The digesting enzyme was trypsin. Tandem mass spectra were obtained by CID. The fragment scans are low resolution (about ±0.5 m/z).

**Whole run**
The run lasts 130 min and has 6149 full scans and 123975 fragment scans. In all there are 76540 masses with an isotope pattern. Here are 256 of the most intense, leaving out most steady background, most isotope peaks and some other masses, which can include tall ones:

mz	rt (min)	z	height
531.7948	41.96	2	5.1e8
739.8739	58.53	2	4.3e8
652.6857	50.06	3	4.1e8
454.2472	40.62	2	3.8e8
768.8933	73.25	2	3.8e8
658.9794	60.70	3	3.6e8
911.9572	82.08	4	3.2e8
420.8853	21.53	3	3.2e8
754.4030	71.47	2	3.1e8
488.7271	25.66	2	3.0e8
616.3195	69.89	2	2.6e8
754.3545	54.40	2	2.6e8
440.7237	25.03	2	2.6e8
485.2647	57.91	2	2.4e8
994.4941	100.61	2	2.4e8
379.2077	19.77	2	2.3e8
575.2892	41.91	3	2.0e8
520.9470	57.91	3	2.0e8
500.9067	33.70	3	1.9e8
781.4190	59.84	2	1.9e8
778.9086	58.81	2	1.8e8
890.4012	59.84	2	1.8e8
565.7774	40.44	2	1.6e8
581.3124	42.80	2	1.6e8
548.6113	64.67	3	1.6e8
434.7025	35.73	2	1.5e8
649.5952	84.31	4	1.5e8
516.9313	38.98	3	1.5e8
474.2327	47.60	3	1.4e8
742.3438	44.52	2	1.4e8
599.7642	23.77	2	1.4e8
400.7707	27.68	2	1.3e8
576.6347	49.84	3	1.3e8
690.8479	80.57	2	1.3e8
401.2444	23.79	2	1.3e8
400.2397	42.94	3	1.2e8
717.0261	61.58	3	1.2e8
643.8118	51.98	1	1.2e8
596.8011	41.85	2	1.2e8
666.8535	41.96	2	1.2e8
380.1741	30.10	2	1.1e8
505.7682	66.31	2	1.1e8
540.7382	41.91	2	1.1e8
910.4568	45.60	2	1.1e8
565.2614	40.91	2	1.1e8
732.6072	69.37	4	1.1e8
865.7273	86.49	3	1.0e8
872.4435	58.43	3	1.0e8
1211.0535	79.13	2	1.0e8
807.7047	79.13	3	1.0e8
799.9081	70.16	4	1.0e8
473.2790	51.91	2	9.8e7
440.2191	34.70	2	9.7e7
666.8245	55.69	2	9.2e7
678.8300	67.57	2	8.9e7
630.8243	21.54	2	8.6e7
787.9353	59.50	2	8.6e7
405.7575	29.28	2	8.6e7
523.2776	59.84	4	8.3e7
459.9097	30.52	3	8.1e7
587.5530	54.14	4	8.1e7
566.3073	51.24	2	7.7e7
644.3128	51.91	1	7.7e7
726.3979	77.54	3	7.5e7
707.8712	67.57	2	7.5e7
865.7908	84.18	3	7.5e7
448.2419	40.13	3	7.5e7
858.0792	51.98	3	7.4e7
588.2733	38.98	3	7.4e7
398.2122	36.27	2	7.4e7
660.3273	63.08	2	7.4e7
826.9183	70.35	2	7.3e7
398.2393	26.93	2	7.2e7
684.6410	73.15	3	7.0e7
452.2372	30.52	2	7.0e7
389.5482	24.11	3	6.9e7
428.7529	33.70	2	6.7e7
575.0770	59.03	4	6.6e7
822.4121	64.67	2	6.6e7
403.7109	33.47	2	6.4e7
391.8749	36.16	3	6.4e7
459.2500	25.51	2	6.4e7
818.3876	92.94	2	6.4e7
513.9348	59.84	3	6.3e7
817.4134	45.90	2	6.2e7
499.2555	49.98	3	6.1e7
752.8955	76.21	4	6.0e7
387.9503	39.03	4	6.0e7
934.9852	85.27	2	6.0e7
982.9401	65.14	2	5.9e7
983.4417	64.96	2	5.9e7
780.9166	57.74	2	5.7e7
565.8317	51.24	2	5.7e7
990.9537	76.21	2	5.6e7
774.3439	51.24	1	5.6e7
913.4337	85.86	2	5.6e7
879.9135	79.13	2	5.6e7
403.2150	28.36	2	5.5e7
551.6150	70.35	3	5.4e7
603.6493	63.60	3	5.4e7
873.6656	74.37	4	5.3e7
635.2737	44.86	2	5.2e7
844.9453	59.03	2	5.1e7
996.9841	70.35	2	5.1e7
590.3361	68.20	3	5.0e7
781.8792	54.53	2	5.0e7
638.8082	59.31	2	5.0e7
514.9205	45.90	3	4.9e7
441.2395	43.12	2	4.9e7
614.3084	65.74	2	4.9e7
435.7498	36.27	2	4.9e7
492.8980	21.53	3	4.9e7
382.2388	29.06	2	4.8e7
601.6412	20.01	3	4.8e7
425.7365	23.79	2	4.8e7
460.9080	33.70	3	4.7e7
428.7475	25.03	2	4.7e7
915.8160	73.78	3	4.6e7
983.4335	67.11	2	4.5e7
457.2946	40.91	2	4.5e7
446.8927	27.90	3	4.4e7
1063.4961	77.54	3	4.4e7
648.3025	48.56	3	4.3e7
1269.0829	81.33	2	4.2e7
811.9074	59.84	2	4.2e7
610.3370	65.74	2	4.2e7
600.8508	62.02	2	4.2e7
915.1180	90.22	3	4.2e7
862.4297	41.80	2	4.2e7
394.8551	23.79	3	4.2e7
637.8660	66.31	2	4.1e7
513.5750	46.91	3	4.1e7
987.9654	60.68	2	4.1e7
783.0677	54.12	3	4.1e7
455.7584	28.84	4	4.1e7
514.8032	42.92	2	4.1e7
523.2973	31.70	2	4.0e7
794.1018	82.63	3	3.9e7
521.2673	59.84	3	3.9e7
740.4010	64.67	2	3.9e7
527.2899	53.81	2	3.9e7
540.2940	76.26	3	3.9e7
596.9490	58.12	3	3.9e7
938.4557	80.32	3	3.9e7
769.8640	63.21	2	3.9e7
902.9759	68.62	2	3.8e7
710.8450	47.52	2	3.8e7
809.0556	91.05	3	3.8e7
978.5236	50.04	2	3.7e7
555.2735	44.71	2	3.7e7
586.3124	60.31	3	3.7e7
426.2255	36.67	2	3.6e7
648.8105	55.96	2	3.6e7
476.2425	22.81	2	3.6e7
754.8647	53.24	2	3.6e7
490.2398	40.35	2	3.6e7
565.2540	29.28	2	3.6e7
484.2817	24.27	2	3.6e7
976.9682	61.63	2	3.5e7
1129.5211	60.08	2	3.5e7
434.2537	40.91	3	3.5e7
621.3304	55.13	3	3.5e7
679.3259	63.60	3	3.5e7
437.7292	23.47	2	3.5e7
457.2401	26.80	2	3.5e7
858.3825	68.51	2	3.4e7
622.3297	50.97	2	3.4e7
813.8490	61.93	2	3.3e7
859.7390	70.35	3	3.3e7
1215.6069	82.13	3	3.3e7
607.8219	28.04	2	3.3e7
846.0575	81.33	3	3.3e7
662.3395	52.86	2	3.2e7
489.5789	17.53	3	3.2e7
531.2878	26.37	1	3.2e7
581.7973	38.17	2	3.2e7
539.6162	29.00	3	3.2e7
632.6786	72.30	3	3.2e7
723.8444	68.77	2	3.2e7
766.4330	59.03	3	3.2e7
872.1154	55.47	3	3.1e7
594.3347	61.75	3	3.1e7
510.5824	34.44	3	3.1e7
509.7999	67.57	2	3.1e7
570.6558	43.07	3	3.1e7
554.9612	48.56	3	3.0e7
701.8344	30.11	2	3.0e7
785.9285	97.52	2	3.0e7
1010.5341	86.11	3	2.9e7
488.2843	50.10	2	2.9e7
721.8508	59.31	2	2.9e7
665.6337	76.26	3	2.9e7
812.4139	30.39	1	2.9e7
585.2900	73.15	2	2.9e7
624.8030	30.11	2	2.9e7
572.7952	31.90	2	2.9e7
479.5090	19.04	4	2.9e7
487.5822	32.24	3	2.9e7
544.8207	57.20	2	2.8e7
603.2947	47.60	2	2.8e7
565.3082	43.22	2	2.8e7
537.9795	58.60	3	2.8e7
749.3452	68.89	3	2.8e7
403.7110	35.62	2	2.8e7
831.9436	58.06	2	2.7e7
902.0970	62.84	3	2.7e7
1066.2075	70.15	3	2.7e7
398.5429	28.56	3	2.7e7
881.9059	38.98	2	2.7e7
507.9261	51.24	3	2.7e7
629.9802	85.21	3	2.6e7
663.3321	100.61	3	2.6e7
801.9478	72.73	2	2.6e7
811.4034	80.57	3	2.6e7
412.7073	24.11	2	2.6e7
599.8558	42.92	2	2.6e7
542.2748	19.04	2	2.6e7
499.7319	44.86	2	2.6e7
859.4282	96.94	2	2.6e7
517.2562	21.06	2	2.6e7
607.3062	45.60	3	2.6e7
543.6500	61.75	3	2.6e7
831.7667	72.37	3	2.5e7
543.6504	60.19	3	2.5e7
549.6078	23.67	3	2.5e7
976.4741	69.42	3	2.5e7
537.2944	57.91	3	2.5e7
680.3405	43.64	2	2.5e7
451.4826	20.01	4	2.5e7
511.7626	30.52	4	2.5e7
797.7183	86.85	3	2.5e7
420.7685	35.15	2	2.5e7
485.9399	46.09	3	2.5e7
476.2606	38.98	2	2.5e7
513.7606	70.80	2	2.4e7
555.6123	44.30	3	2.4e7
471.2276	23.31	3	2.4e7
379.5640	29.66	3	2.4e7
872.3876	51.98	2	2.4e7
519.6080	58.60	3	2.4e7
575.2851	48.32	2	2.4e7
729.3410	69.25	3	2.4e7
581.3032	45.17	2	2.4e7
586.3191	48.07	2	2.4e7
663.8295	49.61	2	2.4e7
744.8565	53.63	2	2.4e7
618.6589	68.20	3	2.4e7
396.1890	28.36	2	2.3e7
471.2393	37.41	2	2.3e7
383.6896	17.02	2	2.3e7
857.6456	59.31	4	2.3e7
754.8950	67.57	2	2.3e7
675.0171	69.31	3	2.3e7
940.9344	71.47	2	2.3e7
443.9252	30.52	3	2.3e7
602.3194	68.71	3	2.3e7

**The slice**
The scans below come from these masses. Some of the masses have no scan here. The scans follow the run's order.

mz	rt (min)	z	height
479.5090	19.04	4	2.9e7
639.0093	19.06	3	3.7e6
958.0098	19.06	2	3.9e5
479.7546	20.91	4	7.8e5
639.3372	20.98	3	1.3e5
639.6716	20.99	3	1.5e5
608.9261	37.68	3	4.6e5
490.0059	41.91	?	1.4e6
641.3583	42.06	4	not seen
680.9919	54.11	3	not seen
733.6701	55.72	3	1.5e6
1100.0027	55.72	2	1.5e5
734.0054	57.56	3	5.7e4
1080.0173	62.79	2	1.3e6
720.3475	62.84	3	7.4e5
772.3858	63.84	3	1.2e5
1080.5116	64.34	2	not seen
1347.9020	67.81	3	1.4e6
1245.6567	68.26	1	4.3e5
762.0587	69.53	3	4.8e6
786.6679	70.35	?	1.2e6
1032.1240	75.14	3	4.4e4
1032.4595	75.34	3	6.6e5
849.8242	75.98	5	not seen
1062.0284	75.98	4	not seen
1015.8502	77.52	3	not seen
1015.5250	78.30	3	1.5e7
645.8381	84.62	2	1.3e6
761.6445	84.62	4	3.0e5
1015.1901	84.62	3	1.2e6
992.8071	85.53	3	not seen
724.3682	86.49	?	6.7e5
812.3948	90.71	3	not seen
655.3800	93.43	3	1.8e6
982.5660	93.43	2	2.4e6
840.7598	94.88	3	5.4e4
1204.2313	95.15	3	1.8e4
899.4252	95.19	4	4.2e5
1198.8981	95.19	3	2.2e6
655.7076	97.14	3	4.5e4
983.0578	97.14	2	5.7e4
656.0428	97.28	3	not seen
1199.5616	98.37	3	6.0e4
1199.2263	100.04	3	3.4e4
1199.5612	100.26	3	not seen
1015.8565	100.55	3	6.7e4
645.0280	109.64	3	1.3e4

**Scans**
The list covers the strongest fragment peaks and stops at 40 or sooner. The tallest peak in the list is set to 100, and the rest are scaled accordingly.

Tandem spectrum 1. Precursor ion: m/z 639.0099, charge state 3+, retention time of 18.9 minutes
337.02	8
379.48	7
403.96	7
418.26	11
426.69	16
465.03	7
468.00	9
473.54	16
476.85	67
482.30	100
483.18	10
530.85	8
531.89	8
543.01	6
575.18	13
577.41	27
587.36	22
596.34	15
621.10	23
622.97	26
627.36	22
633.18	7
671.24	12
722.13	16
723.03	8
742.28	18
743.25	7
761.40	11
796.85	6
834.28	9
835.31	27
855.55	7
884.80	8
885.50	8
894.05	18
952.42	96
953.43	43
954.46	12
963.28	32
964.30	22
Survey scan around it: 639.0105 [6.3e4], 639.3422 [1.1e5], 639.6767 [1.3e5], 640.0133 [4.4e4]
Assigned peaks: y6 = 671.24; y7 = 742.28; y8 = 855.55; y9 = 952.42; y9++ = 476.85; y16+++ = 577.41; y17++ = 894.05; y17+++ = 596.34; b8 = 835.31; b8++ = 418.26; b9 = 963.28; b9++ = 482.30; b10++ = 530.85; b11++ = 587.36; b12++ = 622.97; b16++ = 834.28; y10-H2O++ = 531.89; b6-H2O = 575.18; b17++ or y17-H2O++ = 884.80; parent-H2O+++ = 633.18; y7 isotope = 743.25; y9 isotope = 953.43; b9 isotope = 964.30
Sequence: KGQHAAEIQPLAQSHATK, probability 99%

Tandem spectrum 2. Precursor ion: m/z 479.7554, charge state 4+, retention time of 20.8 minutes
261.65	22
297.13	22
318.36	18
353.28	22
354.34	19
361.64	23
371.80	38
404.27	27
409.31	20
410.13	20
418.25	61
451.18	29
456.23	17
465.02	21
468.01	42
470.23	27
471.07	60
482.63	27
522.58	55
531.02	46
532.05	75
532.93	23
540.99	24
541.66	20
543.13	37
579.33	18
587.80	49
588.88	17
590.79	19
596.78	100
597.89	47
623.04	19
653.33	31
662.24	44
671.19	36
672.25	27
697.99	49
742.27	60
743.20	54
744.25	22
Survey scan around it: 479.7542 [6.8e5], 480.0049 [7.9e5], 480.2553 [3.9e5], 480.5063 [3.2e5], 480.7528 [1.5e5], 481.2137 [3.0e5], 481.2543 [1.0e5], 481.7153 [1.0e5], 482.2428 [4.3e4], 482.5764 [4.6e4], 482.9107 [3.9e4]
Against scan 1, the neutral mass is about 0.98 Da heavier. The peaks in common include that scan's b8++, b9++, b10++, b11++, y6, y7 and y17+++.
Assigned peaks: y4 = 456.23; y5 = 543.13; y6 = 671.19; y7 = 742.27; y7++ = 371.80; y9+++ = 318.36; y10++ = 541.66; y12++ = 662.24; y13++ = 697.99; y17+++ = 596.78; b4 = 451.18; b5++ = 261.65; b7++ = 361.64; b8++ = 418.25; b9++ = 482.63; b10++ = 531.02; b11++ = 587.80; b6++ or b3-NH3 = 297.13; b17+++ or y17-H2O+++ = 590.79
Sequence: KGQHAAEIQ[Deamidated]PLAQSHATK, probability 95%

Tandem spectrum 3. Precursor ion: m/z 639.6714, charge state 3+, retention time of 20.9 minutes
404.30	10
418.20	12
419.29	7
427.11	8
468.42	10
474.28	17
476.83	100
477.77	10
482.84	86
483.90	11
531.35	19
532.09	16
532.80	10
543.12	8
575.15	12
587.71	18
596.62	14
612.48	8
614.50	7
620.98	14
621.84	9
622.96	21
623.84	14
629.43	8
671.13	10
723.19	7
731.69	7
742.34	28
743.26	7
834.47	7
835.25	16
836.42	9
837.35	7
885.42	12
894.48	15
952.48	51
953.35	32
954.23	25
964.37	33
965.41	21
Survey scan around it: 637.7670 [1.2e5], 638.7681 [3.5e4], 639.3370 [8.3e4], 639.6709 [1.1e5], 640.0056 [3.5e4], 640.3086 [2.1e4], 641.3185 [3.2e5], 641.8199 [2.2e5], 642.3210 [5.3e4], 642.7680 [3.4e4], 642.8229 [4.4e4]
Assigned peaks: y5 = 543.12; y6 = 671.13; y7 = 742.34; y9 = 952.48; y9++ = 476.83; y17++ = 894.48; b7 = 723.19; b9 = 964.37; b9++ = 482.84; b10++ = 531.35; b11++ = 587.71; b16++ = 835.25; b12-H2O++ = 614.50; b17++ or y17-H2O++ = 885.42; y7 isotope = 743.26; y9 isotope = 953.35; b9 isotope = 965.41
Sequence: KGQ[Deamidated]HAAEIQPLAQSHATK picked at isotope +1, probability 60%; or KGQHAAEIQ[Deamidated]PLAQSHATK picked at isotope +1, probability 30%

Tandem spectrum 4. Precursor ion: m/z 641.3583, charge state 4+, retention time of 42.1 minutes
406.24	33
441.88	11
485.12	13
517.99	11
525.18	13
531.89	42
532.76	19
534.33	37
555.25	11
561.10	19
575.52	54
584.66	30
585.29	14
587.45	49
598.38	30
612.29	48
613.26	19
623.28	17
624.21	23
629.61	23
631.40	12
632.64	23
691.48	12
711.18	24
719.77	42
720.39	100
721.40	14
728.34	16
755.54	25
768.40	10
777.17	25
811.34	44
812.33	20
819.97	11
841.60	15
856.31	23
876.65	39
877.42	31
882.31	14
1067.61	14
Assigned peaks: y7 = 811.34; y7++ = 406.24; y8 = 882.31; b14++ = 720.39; b15++ = 777.17; b16+++ = 561.10; b17++ = 876.65; b6-H2O = 631.40; b7-H2O = 728.34; y8++ or b13-H2O+++ = 441.88; y7 isotope = 812.33
Sequence: SEPHVVPQAVKPAVIQAPSETHIK, probability 75%; or none of these, probability 25%

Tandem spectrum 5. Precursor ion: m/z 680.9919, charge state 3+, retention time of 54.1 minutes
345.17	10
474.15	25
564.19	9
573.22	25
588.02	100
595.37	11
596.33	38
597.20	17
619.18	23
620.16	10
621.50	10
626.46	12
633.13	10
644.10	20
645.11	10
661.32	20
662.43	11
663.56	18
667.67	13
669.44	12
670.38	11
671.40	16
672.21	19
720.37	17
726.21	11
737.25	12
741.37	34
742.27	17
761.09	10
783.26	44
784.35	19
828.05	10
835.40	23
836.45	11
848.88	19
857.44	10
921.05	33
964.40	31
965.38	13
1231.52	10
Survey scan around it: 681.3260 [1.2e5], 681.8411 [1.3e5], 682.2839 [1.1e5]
Assigned peaks: y3 = 345.17; y4 = 474.15; y5 = 573.22; y6 = 720.37; y7 = 835.40; y8 = 964.40; y9++ = 564.19; y11++ = 621.50; y16++ = 921.05; b6 = 672.21; b8 = 857.44; b12++ = 661.32; b15++ = 848.88; b7-NH3 = 783.26; b13-NH3++ or b13-H2O++ = 726.21; y7 isotope = 836.45; y8 isotope = 965.38
Sequence: ISNNKDQGGYEDFVEGLR, probability 99%

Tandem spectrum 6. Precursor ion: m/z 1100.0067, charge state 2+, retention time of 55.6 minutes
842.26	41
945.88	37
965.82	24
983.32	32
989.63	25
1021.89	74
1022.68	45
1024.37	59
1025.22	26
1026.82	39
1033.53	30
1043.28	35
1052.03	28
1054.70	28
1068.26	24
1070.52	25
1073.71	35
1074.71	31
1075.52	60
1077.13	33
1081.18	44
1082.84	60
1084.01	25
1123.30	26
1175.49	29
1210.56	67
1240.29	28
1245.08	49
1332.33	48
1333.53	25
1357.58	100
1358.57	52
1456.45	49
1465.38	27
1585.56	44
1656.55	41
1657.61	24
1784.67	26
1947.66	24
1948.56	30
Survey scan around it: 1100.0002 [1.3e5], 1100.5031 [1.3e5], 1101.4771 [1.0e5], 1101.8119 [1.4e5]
Assigned peaks: y9 = 1024.37; y10 = 1123.30; y11 = 1210.56; y12 = 1357.58; y13 = 1456.45; y14 = 1585.56; y15 = 1656.55; y16 = 1784.67; y17 = 1947.66; y18++ = 1043.28; b7 = 842.26; b8 = 989.63; b10 = 1175.49; b18++ = 1026.82; y9 isotope = 1025.22; y12 isotope = 1358.57; y15 isotope = 1657.61; y17 isotope = 1948.56
Sequence: NHYQAEVFSVNFAESEEAK, probability 99%

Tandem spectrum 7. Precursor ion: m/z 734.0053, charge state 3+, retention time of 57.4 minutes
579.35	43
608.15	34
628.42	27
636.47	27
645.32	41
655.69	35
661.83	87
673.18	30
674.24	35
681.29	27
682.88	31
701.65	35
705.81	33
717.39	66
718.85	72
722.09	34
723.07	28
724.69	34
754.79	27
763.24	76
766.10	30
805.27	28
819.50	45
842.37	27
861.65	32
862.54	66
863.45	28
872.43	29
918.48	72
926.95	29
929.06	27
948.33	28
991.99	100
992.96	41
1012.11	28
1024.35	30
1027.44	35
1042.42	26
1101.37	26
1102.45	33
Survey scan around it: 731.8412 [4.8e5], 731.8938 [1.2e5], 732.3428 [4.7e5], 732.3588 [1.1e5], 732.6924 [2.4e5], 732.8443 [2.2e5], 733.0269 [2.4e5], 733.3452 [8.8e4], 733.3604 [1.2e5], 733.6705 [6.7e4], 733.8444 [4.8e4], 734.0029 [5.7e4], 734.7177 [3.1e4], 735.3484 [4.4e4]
Assigned peaks: y7 = 763.24; y9 = 1024.35; b7 = 842.37; b11++ = 645.32; b12++ = 718.85; b13++ = 754.79; b15++ = 862.54; b16++ = 926.95; b18++ = 1027.44; b11-H2O++ = 636.47
Sequence: NHYQAEVFSVNFAESEEAK picked at isotope +1, probability 90%

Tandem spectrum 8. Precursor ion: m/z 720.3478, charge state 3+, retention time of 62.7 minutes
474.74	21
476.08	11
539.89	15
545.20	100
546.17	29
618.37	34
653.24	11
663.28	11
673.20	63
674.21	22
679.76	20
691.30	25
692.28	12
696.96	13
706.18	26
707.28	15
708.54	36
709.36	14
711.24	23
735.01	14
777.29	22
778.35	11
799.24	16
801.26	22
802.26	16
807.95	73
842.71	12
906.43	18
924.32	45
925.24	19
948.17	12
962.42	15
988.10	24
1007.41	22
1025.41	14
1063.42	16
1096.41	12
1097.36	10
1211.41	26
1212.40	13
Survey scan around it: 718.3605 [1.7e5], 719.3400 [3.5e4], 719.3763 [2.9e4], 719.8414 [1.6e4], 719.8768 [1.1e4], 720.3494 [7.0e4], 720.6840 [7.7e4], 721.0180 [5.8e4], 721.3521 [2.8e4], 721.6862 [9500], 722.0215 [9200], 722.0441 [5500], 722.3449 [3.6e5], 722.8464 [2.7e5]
Assigned peaks: y5 = 545.20; y6 = 673.20; y7 = 801.26; y8++ = 474.74; y9 = 1063.42; y11++ = 618.37; y16++ = 906.43; y17++ = 988.10; b4 = 476.08; b6 = 706.18; b7 = 777.29; b8 = 924.32; b9 = 1025.41; b10 = 1096.41; b11 = 1211.41; b12++ = 679.76; b14++ = 807.95; b10-H2O++ = 539.89; b17-H2O++ = 962.42; b9-H2O or b18++ = 1007.41; y5 isotope = 546.17; y6 isotope = 674.21; b6 isotope = 707.28; b7 isotope = 778.35; b8 isotope = 925.24; b10 isotope = 1097.36; b11 isotope = 1212.40
Sequence: ALYQTEAFTADFQQPTEAK, probability 99%

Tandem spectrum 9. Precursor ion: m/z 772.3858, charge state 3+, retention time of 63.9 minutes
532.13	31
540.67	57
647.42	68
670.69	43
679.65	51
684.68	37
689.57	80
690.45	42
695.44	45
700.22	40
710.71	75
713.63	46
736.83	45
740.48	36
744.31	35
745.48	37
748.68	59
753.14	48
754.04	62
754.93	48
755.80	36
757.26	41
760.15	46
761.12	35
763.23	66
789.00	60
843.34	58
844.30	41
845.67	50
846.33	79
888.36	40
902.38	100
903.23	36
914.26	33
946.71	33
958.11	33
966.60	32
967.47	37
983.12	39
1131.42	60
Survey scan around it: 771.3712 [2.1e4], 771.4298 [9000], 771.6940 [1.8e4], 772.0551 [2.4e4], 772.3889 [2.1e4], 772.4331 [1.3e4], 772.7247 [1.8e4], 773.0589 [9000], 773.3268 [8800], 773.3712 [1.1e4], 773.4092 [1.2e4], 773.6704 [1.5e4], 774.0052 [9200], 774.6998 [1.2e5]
Assigned peaks: y5 = 689.57; y7 = 843.34; y11++ = 647.42; y14++ = 789.00; y15++ = 846.33; y16++ = 902.38; y17++ = 966.60; y5 isotope = 690.45; y7 isotope = 844.30
Sequence: APDVQLNAPDVDVHGPEWNLK picked at isotope +1, probability 60%; or none of these, probability 40%

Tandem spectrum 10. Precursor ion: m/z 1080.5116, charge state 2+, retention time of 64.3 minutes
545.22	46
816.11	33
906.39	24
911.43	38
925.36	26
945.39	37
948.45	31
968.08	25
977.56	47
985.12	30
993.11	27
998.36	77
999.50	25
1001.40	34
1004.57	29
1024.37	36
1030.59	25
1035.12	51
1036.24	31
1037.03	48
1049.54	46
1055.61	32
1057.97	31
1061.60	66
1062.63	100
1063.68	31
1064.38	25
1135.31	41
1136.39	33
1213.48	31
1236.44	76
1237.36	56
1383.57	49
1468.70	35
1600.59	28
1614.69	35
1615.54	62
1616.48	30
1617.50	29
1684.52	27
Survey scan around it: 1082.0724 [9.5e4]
Assigned peaks: y5 = 545.22; y9 = 1064.38; y10 = 1135.31; y11 = 1236.44; y12 = 1383.57; y15 = 1684.52; b14 = 1615.54; b8-H2O = 906.39; y10 isotope = 1136.39; y11 isotope = 1237.36; b14 isotope = 1616.48
Sequence: ALYQTEAFTADFQQ[Deamidated]PTEAK, probability 70%; or ALYQTEAFTADFQ[Deamidated]QPTEAK, probability 15%; or none of these, probability 15%
Localization is not certain.

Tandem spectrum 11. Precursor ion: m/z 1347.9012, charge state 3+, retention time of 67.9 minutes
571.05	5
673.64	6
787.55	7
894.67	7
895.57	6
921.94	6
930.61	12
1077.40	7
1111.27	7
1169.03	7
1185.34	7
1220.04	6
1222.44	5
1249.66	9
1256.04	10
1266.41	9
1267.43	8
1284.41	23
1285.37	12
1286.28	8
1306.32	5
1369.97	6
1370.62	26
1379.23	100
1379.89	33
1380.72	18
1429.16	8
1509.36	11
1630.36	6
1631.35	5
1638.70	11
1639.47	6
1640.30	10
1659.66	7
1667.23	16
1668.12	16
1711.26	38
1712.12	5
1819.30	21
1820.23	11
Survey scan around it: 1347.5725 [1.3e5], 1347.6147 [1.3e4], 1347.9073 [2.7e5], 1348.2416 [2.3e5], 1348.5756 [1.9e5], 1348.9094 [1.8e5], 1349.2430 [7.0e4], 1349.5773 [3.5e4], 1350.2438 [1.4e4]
Assigned peaks: y5 = 571.05; y13++ = 787.55; y15++ = 894.67; y16++ = 930.61; y19++ = 1111.27; y20++ = 1169.03; y23++ = 1379.23; y27++ = 1638.70; y28++ = 1667.23; b10 = 1185.34; b11 = 1284.41; y23-H2O++ = 1369.97; b11-H2O = 1266.41; b11 isotope = 1285.37
Sequence: YIQTDSGPYC[Carbamidomethyl]VPC[Carbamidomethyl]YDNTFANTC[Carbamidomethyl]AEC[Carbamidomethyl]QQLIGHDSR picked at isotope +1, probability 80%; or none of these, probability 20%

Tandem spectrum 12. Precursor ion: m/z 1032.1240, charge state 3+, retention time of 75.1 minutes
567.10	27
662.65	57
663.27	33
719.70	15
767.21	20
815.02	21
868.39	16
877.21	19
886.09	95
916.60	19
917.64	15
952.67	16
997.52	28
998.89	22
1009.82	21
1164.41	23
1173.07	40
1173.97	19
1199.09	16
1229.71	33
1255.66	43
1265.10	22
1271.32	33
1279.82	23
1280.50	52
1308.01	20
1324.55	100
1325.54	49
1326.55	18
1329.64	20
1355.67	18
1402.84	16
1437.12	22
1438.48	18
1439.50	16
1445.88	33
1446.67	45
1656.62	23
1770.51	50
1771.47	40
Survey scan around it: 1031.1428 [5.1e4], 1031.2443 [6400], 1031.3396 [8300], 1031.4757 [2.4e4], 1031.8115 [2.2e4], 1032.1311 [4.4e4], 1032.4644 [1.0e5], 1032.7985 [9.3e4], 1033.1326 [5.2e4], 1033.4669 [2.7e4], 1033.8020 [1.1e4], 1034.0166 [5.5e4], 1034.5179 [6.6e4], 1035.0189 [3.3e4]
Assigned peaks: y5 = 567.10; y7 = 767.21; y8 = 868.39; y9 = 997.52; y12 = 1324.55; y13 = 1438.48; y13++ = 719.70; y20++ = 1173.07; y21++ = 1229.71; y22++ = 1280.50; y23++ = 1329.64; y24++ = 1402.84; b14 = 1656.62; b15 = 1770.51; b15++ = 886.09; b23++ = 1308.01; b25++ = 1445.88; b21-H2O++ = 1199.09; b22-H2O++ = 1255.66; b24-H2O++ = 1355.67; b25-H2O++ = 1437.12; y17+++ or y12++ = 662.65; b15-H2O++ or b15-NH3++ = 877.21; y12 isotope = 1325.54; y13 isotope = 1439.50; b15 isotope = 1771.47
Sequence: AAFFVTLDEDSHC[Carbamidomethyl]YNPDDETSLSLYGK, probability 99%

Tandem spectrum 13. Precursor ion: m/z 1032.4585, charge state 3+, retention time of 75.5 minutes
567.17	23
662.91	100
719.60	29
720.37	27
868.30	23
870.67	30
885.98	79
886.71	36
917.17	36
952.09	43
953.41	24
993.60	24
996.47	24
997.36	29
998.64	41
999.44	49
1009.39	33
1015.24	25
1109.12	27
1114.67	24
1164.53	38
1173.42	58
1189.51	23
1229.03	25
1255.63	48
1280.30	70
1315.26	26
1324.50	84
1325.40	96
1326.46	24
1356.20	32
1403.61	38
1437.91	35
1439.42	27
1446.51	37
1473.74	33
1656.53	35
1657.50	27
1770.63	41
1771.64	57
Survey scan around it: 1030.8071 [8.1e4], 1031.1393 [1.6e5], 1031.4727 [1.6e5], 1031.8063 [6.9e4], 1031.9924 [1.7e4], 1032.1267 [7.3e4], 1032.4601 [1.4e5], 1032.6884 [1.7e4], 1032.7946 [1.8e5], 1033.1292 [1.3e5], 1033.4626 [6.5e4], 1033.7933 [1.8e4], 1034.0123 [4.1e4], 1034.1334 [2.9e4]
Assigned peaks: y5 = 567.17; y8 = 868.30; y9 = 997.36; y12 = 1324.50; y13++ = 719.60; y17++ = 993.60; y20++ = 1173.42; y22++ = 1280.30; y23+++ = 886.71; y24++ = 1403.61; b14 = 1656.53; b15 = 1770.63; b15++ = 885.98; b20++ = 1164.53; b25++ = 1446.51; b22-H2O++ = 1255.63; y17+++ or y12++ = 662.91; b14 isotope = 1657.50
Sequence: AAFFVTLDEDSHC[Carbamidomethyl]YNPDDETSLSLYGK picked at isotope +1, probability 45%; or AAFFVTLDEDSHC[Carbamidomethyl]YN[Deamidated]PDDETSLSLYGK, probability 40%; or none of these, probability 15%
The 1 Da shift has two readings: isotope or deamidation.

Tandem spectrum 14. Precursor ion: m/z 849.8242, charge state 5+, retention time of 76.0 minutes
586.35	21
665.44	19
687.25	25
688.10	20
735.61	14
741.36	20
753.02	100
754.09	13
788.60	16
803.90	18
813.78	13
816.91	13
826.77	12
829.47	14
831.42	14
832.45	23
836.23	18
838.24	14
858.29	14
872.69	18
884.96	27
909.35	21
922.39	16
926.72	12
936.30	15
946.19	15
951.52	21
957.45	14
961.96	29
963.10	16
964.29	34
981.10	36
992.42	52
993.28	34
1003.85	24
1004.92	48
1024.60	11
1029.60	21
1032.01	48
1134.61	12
Assigned peaks: y18++ = 981.10; y19++ = 1032.01; y27+++ = 1004.92; b10 = 1134.61; b17++ = 992.42; b7-H2O = 829.47
Sequence: MFIIDKVDGDVC[Carbamidomethyl]SLNEFSITGSTYAPEGEVLKN[Deamidated]DKPVR, probability 55%; or MFIIDKVDGDVC[Carbamidomethyl]SLNEFSITGSTYAPEGEVLKNDKPVR picked at isotope +1, probability 20%; or none of these, probability 25%
The 1 Da shift has two readings: isotope or deamidation.

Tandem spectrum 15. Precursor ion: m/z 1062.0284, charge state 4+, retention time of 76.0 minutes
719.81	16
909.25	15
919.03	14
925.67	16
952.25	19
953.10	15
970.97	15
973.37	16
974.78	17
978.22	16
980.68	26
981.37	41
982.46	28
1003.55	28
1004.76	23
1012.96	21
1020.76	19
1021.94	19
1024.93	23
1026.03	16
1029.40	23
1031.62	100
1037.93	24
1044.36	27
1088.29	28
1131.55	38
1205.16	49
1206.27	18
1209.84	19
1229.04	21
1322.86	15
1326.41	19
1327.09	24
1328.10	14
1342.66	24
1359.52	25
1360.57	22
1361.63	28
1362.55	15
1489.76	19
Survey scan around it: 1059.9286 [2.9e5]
Assigned peaks: y16++ = 909.25; y18++ = 981.37; y19++ = 1031.62; y20++ = 1088.29; y21++ = 1131.55; y22++ = 1205.16; y24++ = 1327.09; b16++ = 919.03
Sequence: MFIIDKVDGDVC[Carbamidomethyl]SLNEFSITGSTYAPEGEVLKN[Deamidated]DKPVR, probability 50%; or MFIIDKVDGDVC[Carbamidomethyl]SLNEFSITGSTYAPEGEVLKNDKPVR picked at isotope +1, probability 15%; or none of these, probability 35%
The 1 Da shift has two readings: isotope or deamidation.

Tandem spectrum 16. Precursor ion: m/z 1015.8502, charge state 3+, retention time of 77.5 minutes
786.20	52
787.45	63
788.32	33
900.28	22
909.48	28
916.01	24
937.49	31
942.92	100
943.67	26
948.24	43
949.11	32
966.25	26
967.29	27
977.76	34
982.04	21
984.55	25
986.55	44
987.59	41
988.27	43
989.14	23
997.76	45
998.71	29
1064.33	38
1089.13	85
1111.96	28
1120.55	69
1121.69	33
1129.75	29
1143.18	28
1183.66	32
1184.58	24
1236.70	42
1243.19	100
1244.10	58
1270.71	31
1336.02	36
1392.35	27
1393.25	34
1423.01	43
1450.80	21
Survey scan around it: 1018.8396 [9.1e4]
Assigned peaks: y7 = 787.45; y8 = 900.28; y19++ = 988.27; y21++ = 1111.96; y28++ = 1423.01; b12 = 1183.66; b13 = 1270.71; b23++ = 1129.75; b25++ = 1243.19; b27++ = 1336.02; b28++ = 1392.35; y7 isotope = 788.32; b12 isotope = 1184.58
Sequence: TVPPAVTGVTFLSGGQSEEEASINLNAIN[Deamidated]K picked at isotope +1, probability 85%; or none of these, probability 15%

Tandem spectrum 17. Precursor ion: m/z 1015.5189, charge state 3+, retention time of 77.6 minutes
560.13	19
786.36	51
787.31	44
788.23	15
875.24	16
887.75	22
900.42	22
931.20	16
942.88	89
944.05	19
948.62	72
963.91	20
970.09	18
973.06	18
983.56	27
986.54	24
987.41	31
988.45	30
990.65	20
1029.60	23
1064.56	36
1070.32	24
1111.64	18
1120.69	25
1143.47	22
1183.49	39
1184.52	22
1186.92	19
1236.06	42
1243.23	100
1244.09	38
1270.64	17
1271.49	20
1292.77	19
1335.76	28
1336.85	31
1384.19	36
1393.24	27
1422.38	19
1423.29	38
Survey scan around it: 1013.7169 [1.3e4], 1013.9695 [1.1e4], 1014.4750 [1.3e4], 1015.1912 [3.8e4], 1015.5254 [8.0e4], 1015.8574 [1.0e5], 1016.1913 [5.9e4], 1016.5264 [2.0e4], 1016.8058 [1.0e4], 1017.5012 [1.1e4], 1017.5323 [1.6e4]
Assigned peaks: y5 = 560.13; y7 = 787.31; y8 = 900.42; y9 = 987.41; y17++ = 887.75; y18++ = 931.20; b12 = 1183.49; b13 = 1270.64; b21++ = 1029.60; b24++ = 1186.92; b25++ = 1243.23; b27++ = 1335.76; b23-H2O++ = 1120.69; y7 isotope = 788.23; b12 isotope = 1184.52
Sequence: TVPPAVTGVTFLSGGQSEEEASINLNAIN[Deamidated]K, probability 55%; or TVPPAVTGVTFLSGGQSEEEASINLN[Deamidated]AINK, probability 20%; or TVPPAVTGVTFLSGGQSEEEASINLNAINK picked at isotope +1, probability 5%; or none of these, probability 20%

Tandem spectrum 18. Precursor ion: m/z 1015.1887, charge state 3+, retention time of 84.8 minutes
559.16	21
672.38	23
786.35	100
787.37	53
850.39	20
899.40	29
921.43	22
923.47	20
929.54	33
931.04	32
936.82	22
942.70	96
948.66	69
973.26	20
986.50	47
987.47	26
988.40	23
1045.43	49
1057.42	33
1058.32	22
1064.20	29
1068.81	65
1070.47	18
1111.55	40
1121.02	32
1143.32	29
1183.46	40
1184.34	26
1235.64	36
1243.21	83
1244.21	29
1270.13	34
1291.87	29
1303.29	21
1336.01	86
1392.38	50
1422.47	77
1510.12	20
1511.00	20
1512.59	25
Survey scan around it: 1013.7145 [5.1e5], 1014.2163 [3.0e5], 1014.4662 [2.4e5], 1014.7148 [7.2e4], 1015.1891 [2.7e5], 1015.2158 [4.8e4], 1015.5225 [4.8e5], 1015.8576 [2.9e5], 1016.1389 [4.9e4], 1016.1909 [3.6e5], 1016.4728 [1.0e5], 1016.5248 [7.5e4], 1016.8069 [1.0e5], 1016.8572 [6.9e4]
Assigned peaks: y5 = 559.16; y6 = 672.38; y7 = 786.35; y8 = 899.40; y9 = 986.50; y10 = 1057.42; y18++ = 931.04; y21++ = 1111.55; y28++ = 1422.47; b10 = 923.47; b11 = 1070.47; b12 = 1183.46; b16 = 1512.59; b19++ = 929.54; b25++ = 1243.21; b27++ = 1336.01; b28++ = 1392.38; b22-H2O++ = 1064.20; y16-NH3++ or y16-H2O++ = 850.39; y7 isotope = 787.37; y10 isotope = 1058.32; b12 isotope = 1184.34
Sequence: TVPPAVTGVTFLSGGQSEEEASINLNAINK, probability 90%

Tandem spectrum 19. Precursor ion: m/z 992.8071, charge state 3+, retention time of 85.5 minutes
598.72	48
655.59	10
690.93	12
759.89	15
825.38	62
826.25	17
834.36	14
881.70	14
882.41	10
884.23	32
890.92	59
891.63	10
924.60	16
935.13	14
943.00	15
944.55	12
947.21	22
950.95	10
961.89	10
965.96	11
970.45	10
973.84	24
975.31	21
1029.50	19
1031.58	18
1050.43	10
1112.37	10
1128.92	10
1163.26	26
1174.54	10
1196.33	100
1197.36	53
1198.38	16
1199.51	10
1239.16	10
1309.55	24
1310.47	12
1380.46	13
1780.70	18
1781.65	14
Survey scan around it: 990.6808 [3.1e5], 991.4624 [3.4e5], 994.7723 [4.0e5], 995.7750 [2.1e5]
Assigned peaks: y7 = 884.23; y10 = 1196.33; y10++ = 598.72; y11 = 1309.55; b13 = 1380.46; b13++ = 690.93; b16++ = 834.36; b17 = 1780.70; b17++ = 890.92; b16-H2O++ = 825.38; b19-H2O++ = 973.84; y10 isotope = 1197.36; y11 isotope = 1310.47; b17 isotope = 1781.65
Sequence: VTATYNQSPASFLSSILPSQPDYC[Carbamidomethyl]N[Deamidated]SK, probability 50%; or none of these, probability 50%

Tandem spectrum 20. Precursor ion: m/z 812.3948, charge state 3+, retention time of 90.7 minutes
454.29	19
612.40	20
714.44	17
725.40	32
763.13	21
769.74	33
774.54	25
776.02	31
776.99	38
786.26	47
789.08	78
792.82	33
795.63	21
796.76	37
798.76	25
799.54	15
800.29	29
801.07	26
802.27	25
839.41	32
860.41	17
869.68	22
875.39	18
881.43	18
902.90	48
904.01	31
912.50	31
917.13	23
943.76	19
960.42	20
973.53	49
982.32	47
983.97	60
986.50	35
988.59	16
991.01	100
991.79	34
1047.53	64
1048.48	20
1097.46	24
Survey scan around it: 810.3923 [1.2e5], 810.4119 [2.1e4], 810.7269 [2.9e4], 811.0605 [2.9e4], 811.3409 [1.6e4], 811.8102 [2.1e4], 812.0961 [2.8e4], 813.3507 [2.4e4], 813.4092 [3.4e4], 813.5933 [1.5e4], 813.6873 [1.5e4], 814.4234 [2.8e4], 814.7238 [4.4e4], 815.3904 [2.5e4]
Assigned peaks: y6 = 725.40; y17++ = 991.01; y18++ = 1047.53; y19++ = 1097.46; b5 = 454.29; b9 = 860.41; b17++ = 912.50
Sequence: GALVLGYEGWLAGYQMNFETSK picked at isotope +1, probability 35%; or none of these, probability 65%

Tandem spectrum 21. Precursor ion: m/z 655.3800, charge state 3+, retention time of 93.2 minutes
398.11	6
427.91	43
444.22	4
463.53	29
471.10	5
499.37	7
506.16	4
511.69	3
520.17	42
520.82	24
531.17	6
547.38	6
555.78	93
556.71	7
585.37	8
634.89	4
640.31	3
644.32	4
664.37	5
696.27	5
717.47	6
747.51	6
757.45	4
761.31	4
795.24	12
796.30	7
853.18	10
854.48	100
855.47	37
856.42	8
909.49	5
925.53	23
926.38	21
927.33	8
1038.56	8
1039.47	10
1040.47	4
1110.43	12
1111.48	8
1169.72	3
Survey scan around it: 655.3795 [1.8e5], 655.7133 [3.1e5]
Assigned peaks: y4 = 444.22; y5 = 531.17; y6 = 644.32; y7 = 757.45; y8 = 854.48; y8++ = 427.91; y9 = 925.53; y10 = 1038.56; y11 = 1169.72; y11++ = 585.37; y12++ = 634.89; y14++ = 747.51; b4 = 471.10; b6 = 696.27; b7 = 795.24; b9 = 1039.47; b10 = 1110.43; b10++ = 555.78; b13++ = 717.47; b16++ = 853.18; b17++ = 909.49; y9++ or b8++ = 463.53; b9++ or y10++ = 520.17; b7 isotope = 796.30; y8 isotope = 855.47; b9 isotope = 1040.47; b10 isotope = 1111.48
Sequence: INQDPQVMLAPLISIALK, probability 99%

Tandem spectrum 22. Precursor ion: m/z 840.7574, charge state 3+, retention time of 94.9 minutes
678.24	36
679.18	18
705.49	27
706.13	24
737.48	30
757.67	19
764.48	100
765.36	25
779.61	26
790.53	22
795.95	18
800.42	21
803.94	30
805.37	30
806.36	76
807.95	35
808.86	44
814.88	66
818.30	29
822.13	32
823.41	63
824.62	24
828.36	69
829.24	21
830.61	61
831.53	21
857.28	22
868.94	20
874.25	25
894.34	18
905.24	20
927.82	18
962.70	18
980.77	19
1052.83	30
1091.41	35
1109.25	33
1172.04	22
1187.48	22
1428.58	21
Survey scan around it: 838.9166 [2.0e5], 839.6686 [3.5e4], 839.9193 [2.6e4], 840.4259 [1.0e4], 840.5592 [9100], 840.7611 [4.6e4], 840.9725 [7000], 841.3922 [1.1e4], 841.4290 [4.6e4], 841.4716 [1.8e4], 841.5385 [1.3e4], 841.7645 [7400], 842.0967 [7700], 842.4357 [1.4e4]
Assigned peaks: y5 = 678.24; y6 = 806.36; y7 = 905.24; y9 = 1091.41; y15++ = 823.41; b8 = 874.25; b14 = 1428.58; b16++ = 807.95; b20++ = 1052.83; b21++ = 1109.25; y10-NH3 = 1187.48; y21-H2O++ = 1172.04; b17++ or b8-NH3 = 857.28; y5 isotope = 679.18
Sequence: TGILMLNMGGPETLGEVQDFLQR picked at isotope +1, probability 60%; or none of these, probability 40%

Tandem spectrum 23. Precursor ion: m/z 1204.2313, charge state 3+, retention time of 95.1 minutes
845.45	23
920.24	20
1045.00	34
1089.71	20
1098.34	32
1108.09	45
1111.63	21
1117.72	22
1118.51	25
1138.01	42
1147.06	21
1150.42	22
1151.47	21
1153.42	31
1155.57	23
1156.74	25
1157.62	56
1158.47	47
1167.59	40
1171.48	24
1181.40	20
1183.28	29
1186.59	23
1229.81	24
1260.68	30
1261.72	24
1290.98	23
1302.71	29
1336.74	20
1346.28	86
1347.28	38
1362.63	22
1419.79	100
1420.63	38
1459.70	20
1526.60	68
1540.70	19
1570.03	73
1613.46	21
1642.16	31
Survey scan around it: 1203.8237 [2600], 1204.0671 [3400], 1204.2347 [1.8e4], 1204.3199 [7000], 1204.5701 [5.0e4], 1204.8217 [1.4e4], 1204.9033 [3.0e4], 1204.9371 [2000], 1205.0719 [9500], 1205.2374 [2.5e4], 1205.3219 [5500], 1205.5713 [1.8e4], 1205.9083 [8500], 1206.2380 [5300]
Assigned peaks: y7 = 845.45; y18++ = 1098.34; y19++ = 1155.57; y22++ = 1346.28; y23++ = 1419.79; y26++ = 1570.03; y27++ = 1613.46; y28++ = 1642.16; y29+++ = 1138.01; b10 = 920.24; b28++ = 1540.70; y21++ or y11-H2O = 1302.71; y25++ or b15-H2O = 1526.60
Sequence: AGAEGSSNVFSM[Oxidation]FDQTQIQEFKEAFTVIDQNR, probability 90%

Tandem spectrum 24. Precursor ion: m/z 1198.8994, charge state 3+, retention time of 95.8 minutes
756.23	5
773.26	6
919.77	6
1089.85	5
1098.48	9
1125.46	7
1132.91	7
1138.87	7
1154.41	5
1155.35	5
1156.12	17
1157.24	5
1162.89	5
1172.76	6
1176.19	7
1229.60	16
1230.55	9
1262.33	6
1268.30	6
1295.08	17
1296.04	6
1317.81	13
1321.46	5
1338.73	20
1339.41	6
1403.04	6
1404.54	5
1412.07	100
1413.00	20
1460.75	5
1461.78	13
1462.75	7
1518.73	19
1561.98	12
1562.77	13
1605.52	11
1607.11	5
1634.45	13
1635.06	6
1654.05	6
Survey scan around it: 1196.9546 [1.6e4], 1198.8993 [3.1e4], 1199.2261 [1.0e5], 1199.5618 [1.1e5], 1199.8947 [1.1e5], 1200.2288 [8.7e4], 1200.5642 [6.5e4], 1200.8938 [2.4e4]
Relative to scan 23, the neutral mass is about 16.00 Da lighter. The peaks in common include that scan's y18++. Moved by the same mass, divided by the ion's charge: scan 23's y23++ to 1412.07, y26++ to 1561.98, y27++ to 1605.52.
Assigned peaks: y15++ = 919.77; y18++ = 1098.48; y20++ = 1229.60; y21++ = 1295.08; y23++ = 1412.07; y26++ = 1561.98; y27++ = 1605.52; b9 = 773.26; b30++ = 1654.05; b9-NH3 = 756.23
Sequence: AGAEGSSNVFSMFDQTQIQEFKEAFTVIDQNR, probability 90%

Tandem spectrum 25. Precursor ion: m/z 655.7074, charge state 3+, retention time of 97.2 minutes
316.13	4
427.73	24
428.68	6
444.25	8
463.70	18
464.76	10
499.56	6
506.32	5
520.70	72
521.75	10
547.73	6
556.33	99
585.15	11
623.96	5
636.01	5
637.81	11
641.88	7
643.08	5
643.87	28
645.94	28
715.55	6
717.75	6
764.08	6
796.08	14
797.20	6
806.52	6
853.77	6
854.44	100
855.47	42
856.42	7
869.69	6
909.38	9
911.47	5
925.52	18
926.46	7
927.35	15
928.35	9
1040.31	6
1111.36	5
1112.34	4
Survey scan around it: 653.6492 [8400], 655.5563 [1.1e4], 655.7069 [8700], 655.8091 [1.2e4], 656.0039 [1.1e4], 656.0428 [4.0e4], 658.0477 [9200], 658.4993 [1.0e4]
Assigned peaks: y4 = 444.25; y8 = 854.44; y8++ = 427.73; y9 = 925.52; y9++ = 463.70; y11++ = 585.15; y16++ = 869.69; b8 = 927.35; b9 = 1040.31; b9++ = 520.70; b10 = 1111.36; b10++ = 556.33; b13++ = 717.75; b8-H2O = 909.38; y8 isotope = 855.47; b8 isotope = 928.35
Sequence: INQDPQ[Deamidated]VMLAPLISIALK, probability 30%; or INQ[Deamidated]DPQVMLAPLISIALK, probability 30%; or IN[Deamidated]QDPQVMLAPLISIALK, probability 25%
Localization is not certain.

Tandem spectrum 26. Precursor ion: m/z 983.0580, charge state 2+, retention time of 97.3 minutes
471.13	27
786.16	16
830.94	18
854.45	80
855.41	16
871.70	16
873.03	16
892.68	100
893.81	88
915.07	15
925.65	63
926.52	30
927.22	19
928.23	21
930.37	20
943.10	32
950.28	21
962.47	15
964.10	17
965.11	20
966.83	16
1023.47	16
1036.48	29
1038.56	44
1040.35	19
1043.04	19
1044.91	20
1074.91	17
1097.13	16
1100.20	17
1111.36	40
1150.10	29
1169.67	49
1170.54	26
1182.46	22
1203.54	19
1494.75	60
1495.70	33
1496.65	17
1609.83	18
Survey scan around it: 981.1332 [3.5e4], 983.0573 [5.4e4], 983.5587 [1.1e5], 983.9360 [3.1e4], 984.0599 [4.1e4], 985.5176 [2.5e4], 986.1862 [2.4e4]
Against scan 21, the neutral mass is about 0.98 Da heavier. Recurring here: scan 21's b4, y8, y9, y10 and y11.
Assigned peaks: y8 = 854.45; y9 = 925.65; y10 = 1038.56; y11 = 1169.67; y14 = 1494.75; y15 = 1609.83; b4 = 471.13; b8 = 927.22; b9 = 1040.35; b10 = 1111.36; y8 isotope = 855.41; y9 isotope = 926.52; y11 isotope = 1170.54; y14 isotope = 1495.70
Sequence: INQDPQ[Deamidated]VMLAPLISIALK, probability 85%; or none of these, probability 15%

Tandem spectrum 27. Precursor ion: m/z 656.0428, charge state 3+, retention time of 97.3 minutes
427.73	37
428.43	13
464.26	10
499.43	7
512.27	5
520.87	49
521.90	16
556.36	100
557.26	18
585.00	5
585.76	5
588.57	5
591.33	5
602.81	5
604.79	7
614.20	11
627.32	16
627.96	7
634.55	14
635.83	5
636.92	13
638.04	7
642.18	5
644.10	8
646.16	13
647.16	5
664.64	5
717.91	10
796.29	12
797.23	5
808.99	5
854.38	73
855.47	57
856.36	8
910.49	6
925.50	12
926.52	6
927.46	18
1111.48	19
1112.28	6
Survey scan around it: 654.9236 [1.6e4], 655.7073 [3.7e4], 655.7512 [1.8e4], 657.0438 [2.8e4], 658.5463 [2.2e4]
Assigned peaks: none
Sequence: not identified

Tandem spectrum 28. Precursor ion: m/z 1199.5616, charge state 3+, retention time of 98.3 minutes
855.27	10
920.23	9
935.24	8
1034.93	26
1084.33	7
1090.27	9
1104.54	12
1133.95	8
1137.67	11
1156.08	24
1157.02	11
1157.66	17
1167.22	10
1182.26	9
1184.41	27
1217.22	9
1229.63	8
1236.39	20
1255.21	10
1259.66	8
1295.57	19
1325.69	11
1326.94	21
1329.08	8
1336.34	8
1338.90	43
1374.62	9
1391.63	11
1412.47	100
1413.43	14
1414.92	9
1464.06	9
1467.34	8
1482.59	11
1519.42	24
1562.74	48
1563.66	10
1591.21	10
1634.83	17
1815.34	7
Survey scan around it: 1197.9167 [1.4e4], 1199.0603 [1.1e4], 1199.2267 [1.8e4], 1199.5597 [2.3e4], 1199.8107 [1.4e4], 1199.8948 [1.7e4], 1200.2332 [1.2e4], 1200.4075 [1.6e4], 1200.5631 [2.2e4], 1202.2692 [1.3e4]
Assigned peaks: y17++ = 1034.93; y19++ = 1156.08; y20++ = 1229.63; y21++ = 1295.57; y22++ = 1338.90; y23++ = 1412.47; y26++ = 1562.74; b27-H2O++ = 1467.34; b10 or y15++ = 920.23
Sequence: AGAEGSSNVFSMFDQTQIQ[Deamidated]EFKEAFTVIDQNR picked at isotope +1, probability 20%; or AGAEGSSNVFSMFDQ[Deamidated]TQIQEFKEAFTVIDQNR picked at isotope +1, probability 10%; or AGAEGSSN[Deamidated]VFSMFDQTQIQEFKEAFTVIDQN[Deamidated]R, probability 5%; or AGAEGSSN[Deamidated]VFSMFDQTQIQ[Deamidated]EFKEAFTVIDQNR, probability 5%; or none of these, probability 60%

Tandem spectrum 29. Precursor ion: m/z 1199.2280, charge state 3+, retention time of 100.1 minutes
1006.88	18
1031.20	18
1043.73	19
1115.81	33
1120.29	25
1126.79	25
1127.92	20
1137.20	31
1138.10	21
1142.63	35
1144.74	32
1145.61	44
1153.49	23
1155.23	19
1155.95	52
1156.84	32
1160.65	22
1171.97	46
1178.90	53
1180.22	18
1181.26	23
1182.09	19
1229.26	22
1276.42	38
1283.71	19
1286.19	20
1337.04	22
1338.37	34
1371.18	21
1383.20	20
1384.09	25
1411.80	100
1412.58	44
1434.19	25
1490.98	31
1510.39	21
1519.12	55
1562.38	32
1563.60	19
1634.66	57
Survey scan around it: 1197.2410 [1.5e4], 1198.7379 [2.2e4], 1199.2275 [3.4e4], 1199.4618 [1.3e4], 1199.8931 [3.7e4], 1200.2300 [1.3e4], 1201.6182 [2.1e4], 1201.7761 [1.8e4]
Assigned peaks: none
Sequence: none found

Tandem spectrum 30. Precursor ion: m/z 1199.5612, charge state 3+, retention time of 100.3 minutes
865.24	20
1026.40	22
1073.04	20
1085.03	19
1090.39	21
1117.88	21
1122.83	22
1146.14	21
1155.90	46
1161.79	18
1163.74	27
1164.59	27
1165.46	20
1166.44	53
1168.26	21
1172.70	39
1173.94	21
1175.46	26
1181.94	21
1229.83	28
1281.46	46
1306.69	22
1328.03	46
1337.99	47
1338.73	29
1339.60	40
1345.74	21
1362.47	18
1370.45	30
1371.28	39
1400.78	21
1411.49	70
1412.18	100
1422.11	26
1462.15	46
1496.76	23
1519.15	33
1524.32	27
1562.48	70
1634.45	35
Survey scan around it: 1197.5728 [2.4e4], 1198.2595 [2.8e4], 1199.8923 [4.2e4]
Assigned peaks: y19++ = 1155.90; y20++ = 1229.83; y22++ = 1338.73; y23++ = 1412.18; y24++ = 1462.15; y25++ = 1519.15; y26++ = 1562.48; y28++ = 1634.45; b14 = 1400.78
Sequence: AGAEGSSNVFSMFDQ[Deamidated]TQIQEFKEAFTVIDQNR picked at isotope +1, probability 50%; or AGAEGSSN[Deamidated]VFSMFDQTQIQEFKEAFTVIDQNR picked at isotope +1, probability 10%; or none of these, probability 40%

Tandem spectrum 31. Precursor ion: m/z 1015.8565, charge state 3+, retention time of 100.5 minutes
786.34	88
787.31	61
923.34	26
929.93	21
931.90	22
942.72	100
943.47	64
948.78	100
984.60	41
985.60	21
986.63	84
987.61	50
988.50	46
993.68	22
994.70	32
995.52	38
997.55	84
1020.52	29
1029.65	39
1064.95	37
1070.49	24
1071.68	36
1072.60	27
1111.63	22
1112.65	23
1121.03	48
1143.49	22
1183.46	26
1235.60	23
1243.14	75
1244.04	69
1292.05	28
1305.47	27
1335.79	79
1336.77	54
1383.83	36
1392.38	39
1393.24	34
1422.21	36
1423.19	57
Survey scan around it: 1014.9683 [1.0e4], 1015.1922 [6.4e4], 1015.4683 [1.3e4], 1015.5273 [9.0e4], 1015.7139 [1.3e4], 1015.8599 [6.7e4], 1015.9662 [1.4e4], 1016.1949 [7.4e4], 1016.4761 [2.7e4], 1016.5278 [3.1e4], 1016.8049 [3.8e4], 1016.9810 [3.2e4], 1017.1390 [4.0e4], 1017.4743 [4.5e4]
Assigned peaks: y18++ = 931.90; y21++ = 1112.65; y28++ = 1423.19; b11 = 1070.49; b12 = 1183.46; b19++ = 929.93; b20++ = 994.70; b26-H2O++ = 1292.05
Sequence: TVPPAVTGVTFLSGGQ[Deamidated]SEEEASIN[Deamidated]LNAINK, probability 30%; or TVPPAVTGVTFLSGGQSEEEASIN[Deamidated]LNAINK picked at isotope +1, probability 10%; or TVPPAVTGVTFLSGGQ[Deamidated]SEEEASINLN[Deamidated]AINK, probability 10%; or TVPPAVTGVTFLSGGQ[Deamidated]SEEEASINLNAINK picked at isotope +1, probability 5%; or none of these, probability 45%

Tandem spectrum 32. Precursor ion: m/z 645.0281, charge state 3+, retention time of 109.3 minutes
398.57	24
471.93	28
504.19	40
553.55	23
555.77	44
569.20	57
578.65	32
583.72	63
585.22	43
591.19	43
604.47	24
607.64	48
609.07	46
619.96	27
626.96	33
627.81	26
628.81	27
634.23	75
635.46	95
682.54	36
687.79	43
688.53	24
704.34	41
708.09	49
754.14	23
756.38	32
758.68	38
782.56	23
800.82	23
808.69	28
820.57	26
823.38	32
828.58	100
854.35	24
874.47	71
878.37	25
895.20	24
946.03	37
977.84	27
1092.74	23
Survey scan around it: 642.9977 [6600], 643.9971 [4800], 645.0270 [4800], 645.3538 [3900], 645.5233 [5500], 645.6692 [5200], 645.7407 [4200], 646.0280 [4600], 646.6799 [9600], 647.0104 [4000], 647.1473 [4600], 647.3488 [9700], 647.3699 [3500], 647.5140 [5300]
Assigned peaks: y4 = 504.19; y5 = 591.19; y6 = 704.34; y8 = 878.37; y14++ = 682.54; b18++ = 828.58; b6 or y11++ = 569.20
Sequence: ITVVGVGAVGMACAISILMK, probability 80%; or none of these, probability 20%

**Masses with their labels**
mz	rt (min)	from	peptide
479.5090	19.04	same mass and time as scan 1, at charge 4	KGQHAAEIQPLAQSHATK
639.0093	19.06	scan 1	KGQHAAEIQPLAQSHATK
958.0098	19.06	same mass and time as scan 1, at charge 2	KGQHAAEIQPLAQSHATK
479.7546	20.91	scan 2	KGQHAAEIQ[Deamidated]PLAQSHATK
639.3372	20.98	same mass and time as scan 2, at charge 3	KGQHAAEIQ[Deamidated]PLAQSHATK
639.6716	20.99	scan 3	KGQ[Deamidated]HAAEIQPLAQSHATK picked at isotope +1 (uncertain)
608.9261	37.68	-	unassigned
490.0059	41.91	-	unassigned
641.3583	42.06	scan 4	SEPHVVPQAVKPAVIQAPSETHIK (uncertain)
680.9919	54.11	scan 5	ISNNKDQGGYEDFVEGLR
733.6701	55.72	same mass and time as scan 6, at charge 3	NHYQAEVFSVNFAESEEAK
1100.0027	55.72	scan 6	NHYQAEVFSVNFAESEEAK
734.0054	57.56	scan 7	NHYQAEVFSVNFAESEEAK picked at isotope +1
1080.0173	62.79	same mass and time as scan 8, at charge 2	ALYQTEAFTADFQQPTEAK
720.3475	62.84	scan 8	ALYQTEAFTADFQQPTEAK
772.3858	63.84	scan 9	APDVQLNAPDVDVHGPEWNLK picked at isotope +1 (uncertain)
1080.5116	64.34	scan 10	ALYQTEAFTADFQQ[Deamidated]PTEAK (site uncertain)
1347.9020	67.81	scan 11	YIQTDSGPYC[Carbamidomethyl]VPC[Carbamidomethyl]YDNTFANTC[Carbamidomethyl]AEC[Carbamidomethyl]QQLIGHDSR picked at isotope +1 (uncertain)
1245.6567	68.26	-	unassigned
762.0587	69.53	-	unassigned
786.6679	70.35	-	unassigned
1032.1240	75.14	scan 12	AAFFVTLDEDSHC[Carbamidomethyl]YNPDDETSLSLYGK
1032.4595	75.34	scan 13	AAFFVTLDEDSHC[Carbamidomethyl]YNPDDETSLSLYGK picked at isotope +1 (uncertain)
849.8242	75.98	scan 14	MFIIDKVDGDVC[Carbamidomethyl]SLNEFSITGSTYAPEGEVLKN[Deamidated]DKPVR (uncertain)
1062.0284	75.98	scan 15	MFIIDKVDGDVC[Carbamidomethyl]SLNEFSITGSTYAPEGEVLKN[Deamidated]DKPVR (uncertain)
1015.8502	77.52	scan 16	TVPPAVTGVTFLSGGQSEEEASINLNAIN[Deamidated]K picked at isotope +1
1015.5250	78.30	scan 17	TVPPAVTGVTFLSGGQSEEEASINLNAIN[Deamidated]K (uncertain)
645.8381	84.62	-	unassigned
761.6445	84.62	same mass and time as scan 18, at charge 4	TVPPAVTGVTFLSGGQSEEEASINLNAINK
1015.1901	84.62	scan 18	TVPPAVTGVTFLSGGQSEEEASINLNAINK
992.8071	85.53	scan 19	VTATYNQSPASFLSSILPSQPDYC[Carbamidomethyl]N[Deamidated]SK (uncertain)
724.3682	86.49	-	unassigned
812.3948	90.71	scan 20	GALVLGYEGWLAGYQMNFETSK picked at isotope +1 (only a guess)
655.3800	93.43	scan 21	INQDPQVMLAPLISIALK
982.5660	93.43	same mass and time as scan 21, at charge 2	INQDPQVMLAPLISIALK
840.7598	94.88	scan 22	TGILMLNMGGPETLGEVQDFLQR picked at isotope +1 (uncertain)
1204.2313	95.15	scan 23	AGAEGSSNVFSM[Oxidation]FDQTQIQEFKEAFTVIDQNR
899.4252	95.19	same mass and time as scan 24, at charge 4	AGAEGSSNVFSMFDQTQIQEFKEAFTVIDQNR
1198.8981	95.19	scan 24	AGAEGSSNVFSMFDQTQIQEFKEAFTVIDQNR
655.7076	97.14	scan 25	INQDPQ[Deamidated]VMLAPLISIALK (site uncertain)
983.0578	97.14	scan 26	INQDPQ[Deamidated]VMLAPLISIALK
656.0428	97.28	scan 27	unassigned
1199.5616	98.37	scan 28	AGAEGSSNVFSMFDQTQIQ[Deamidated]EFKEAFTVIDQNR picked at isotope +1 (only a guess)
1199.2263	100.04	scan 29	unassigned
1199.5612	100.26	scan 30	AGAEGSSNVFSMFDQ[Deamidated]TQIQEFKEAFTVIDQNR picked at isotope +1 (uncertain)
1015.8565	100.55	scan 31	TVPPAVTGVTFLSGGQ[Deamidated]SEEEASIN[Deamidated]LNAINK (only a guess)
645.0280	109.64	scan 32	ITVVGVGAVGMACAISILMK (uncertain)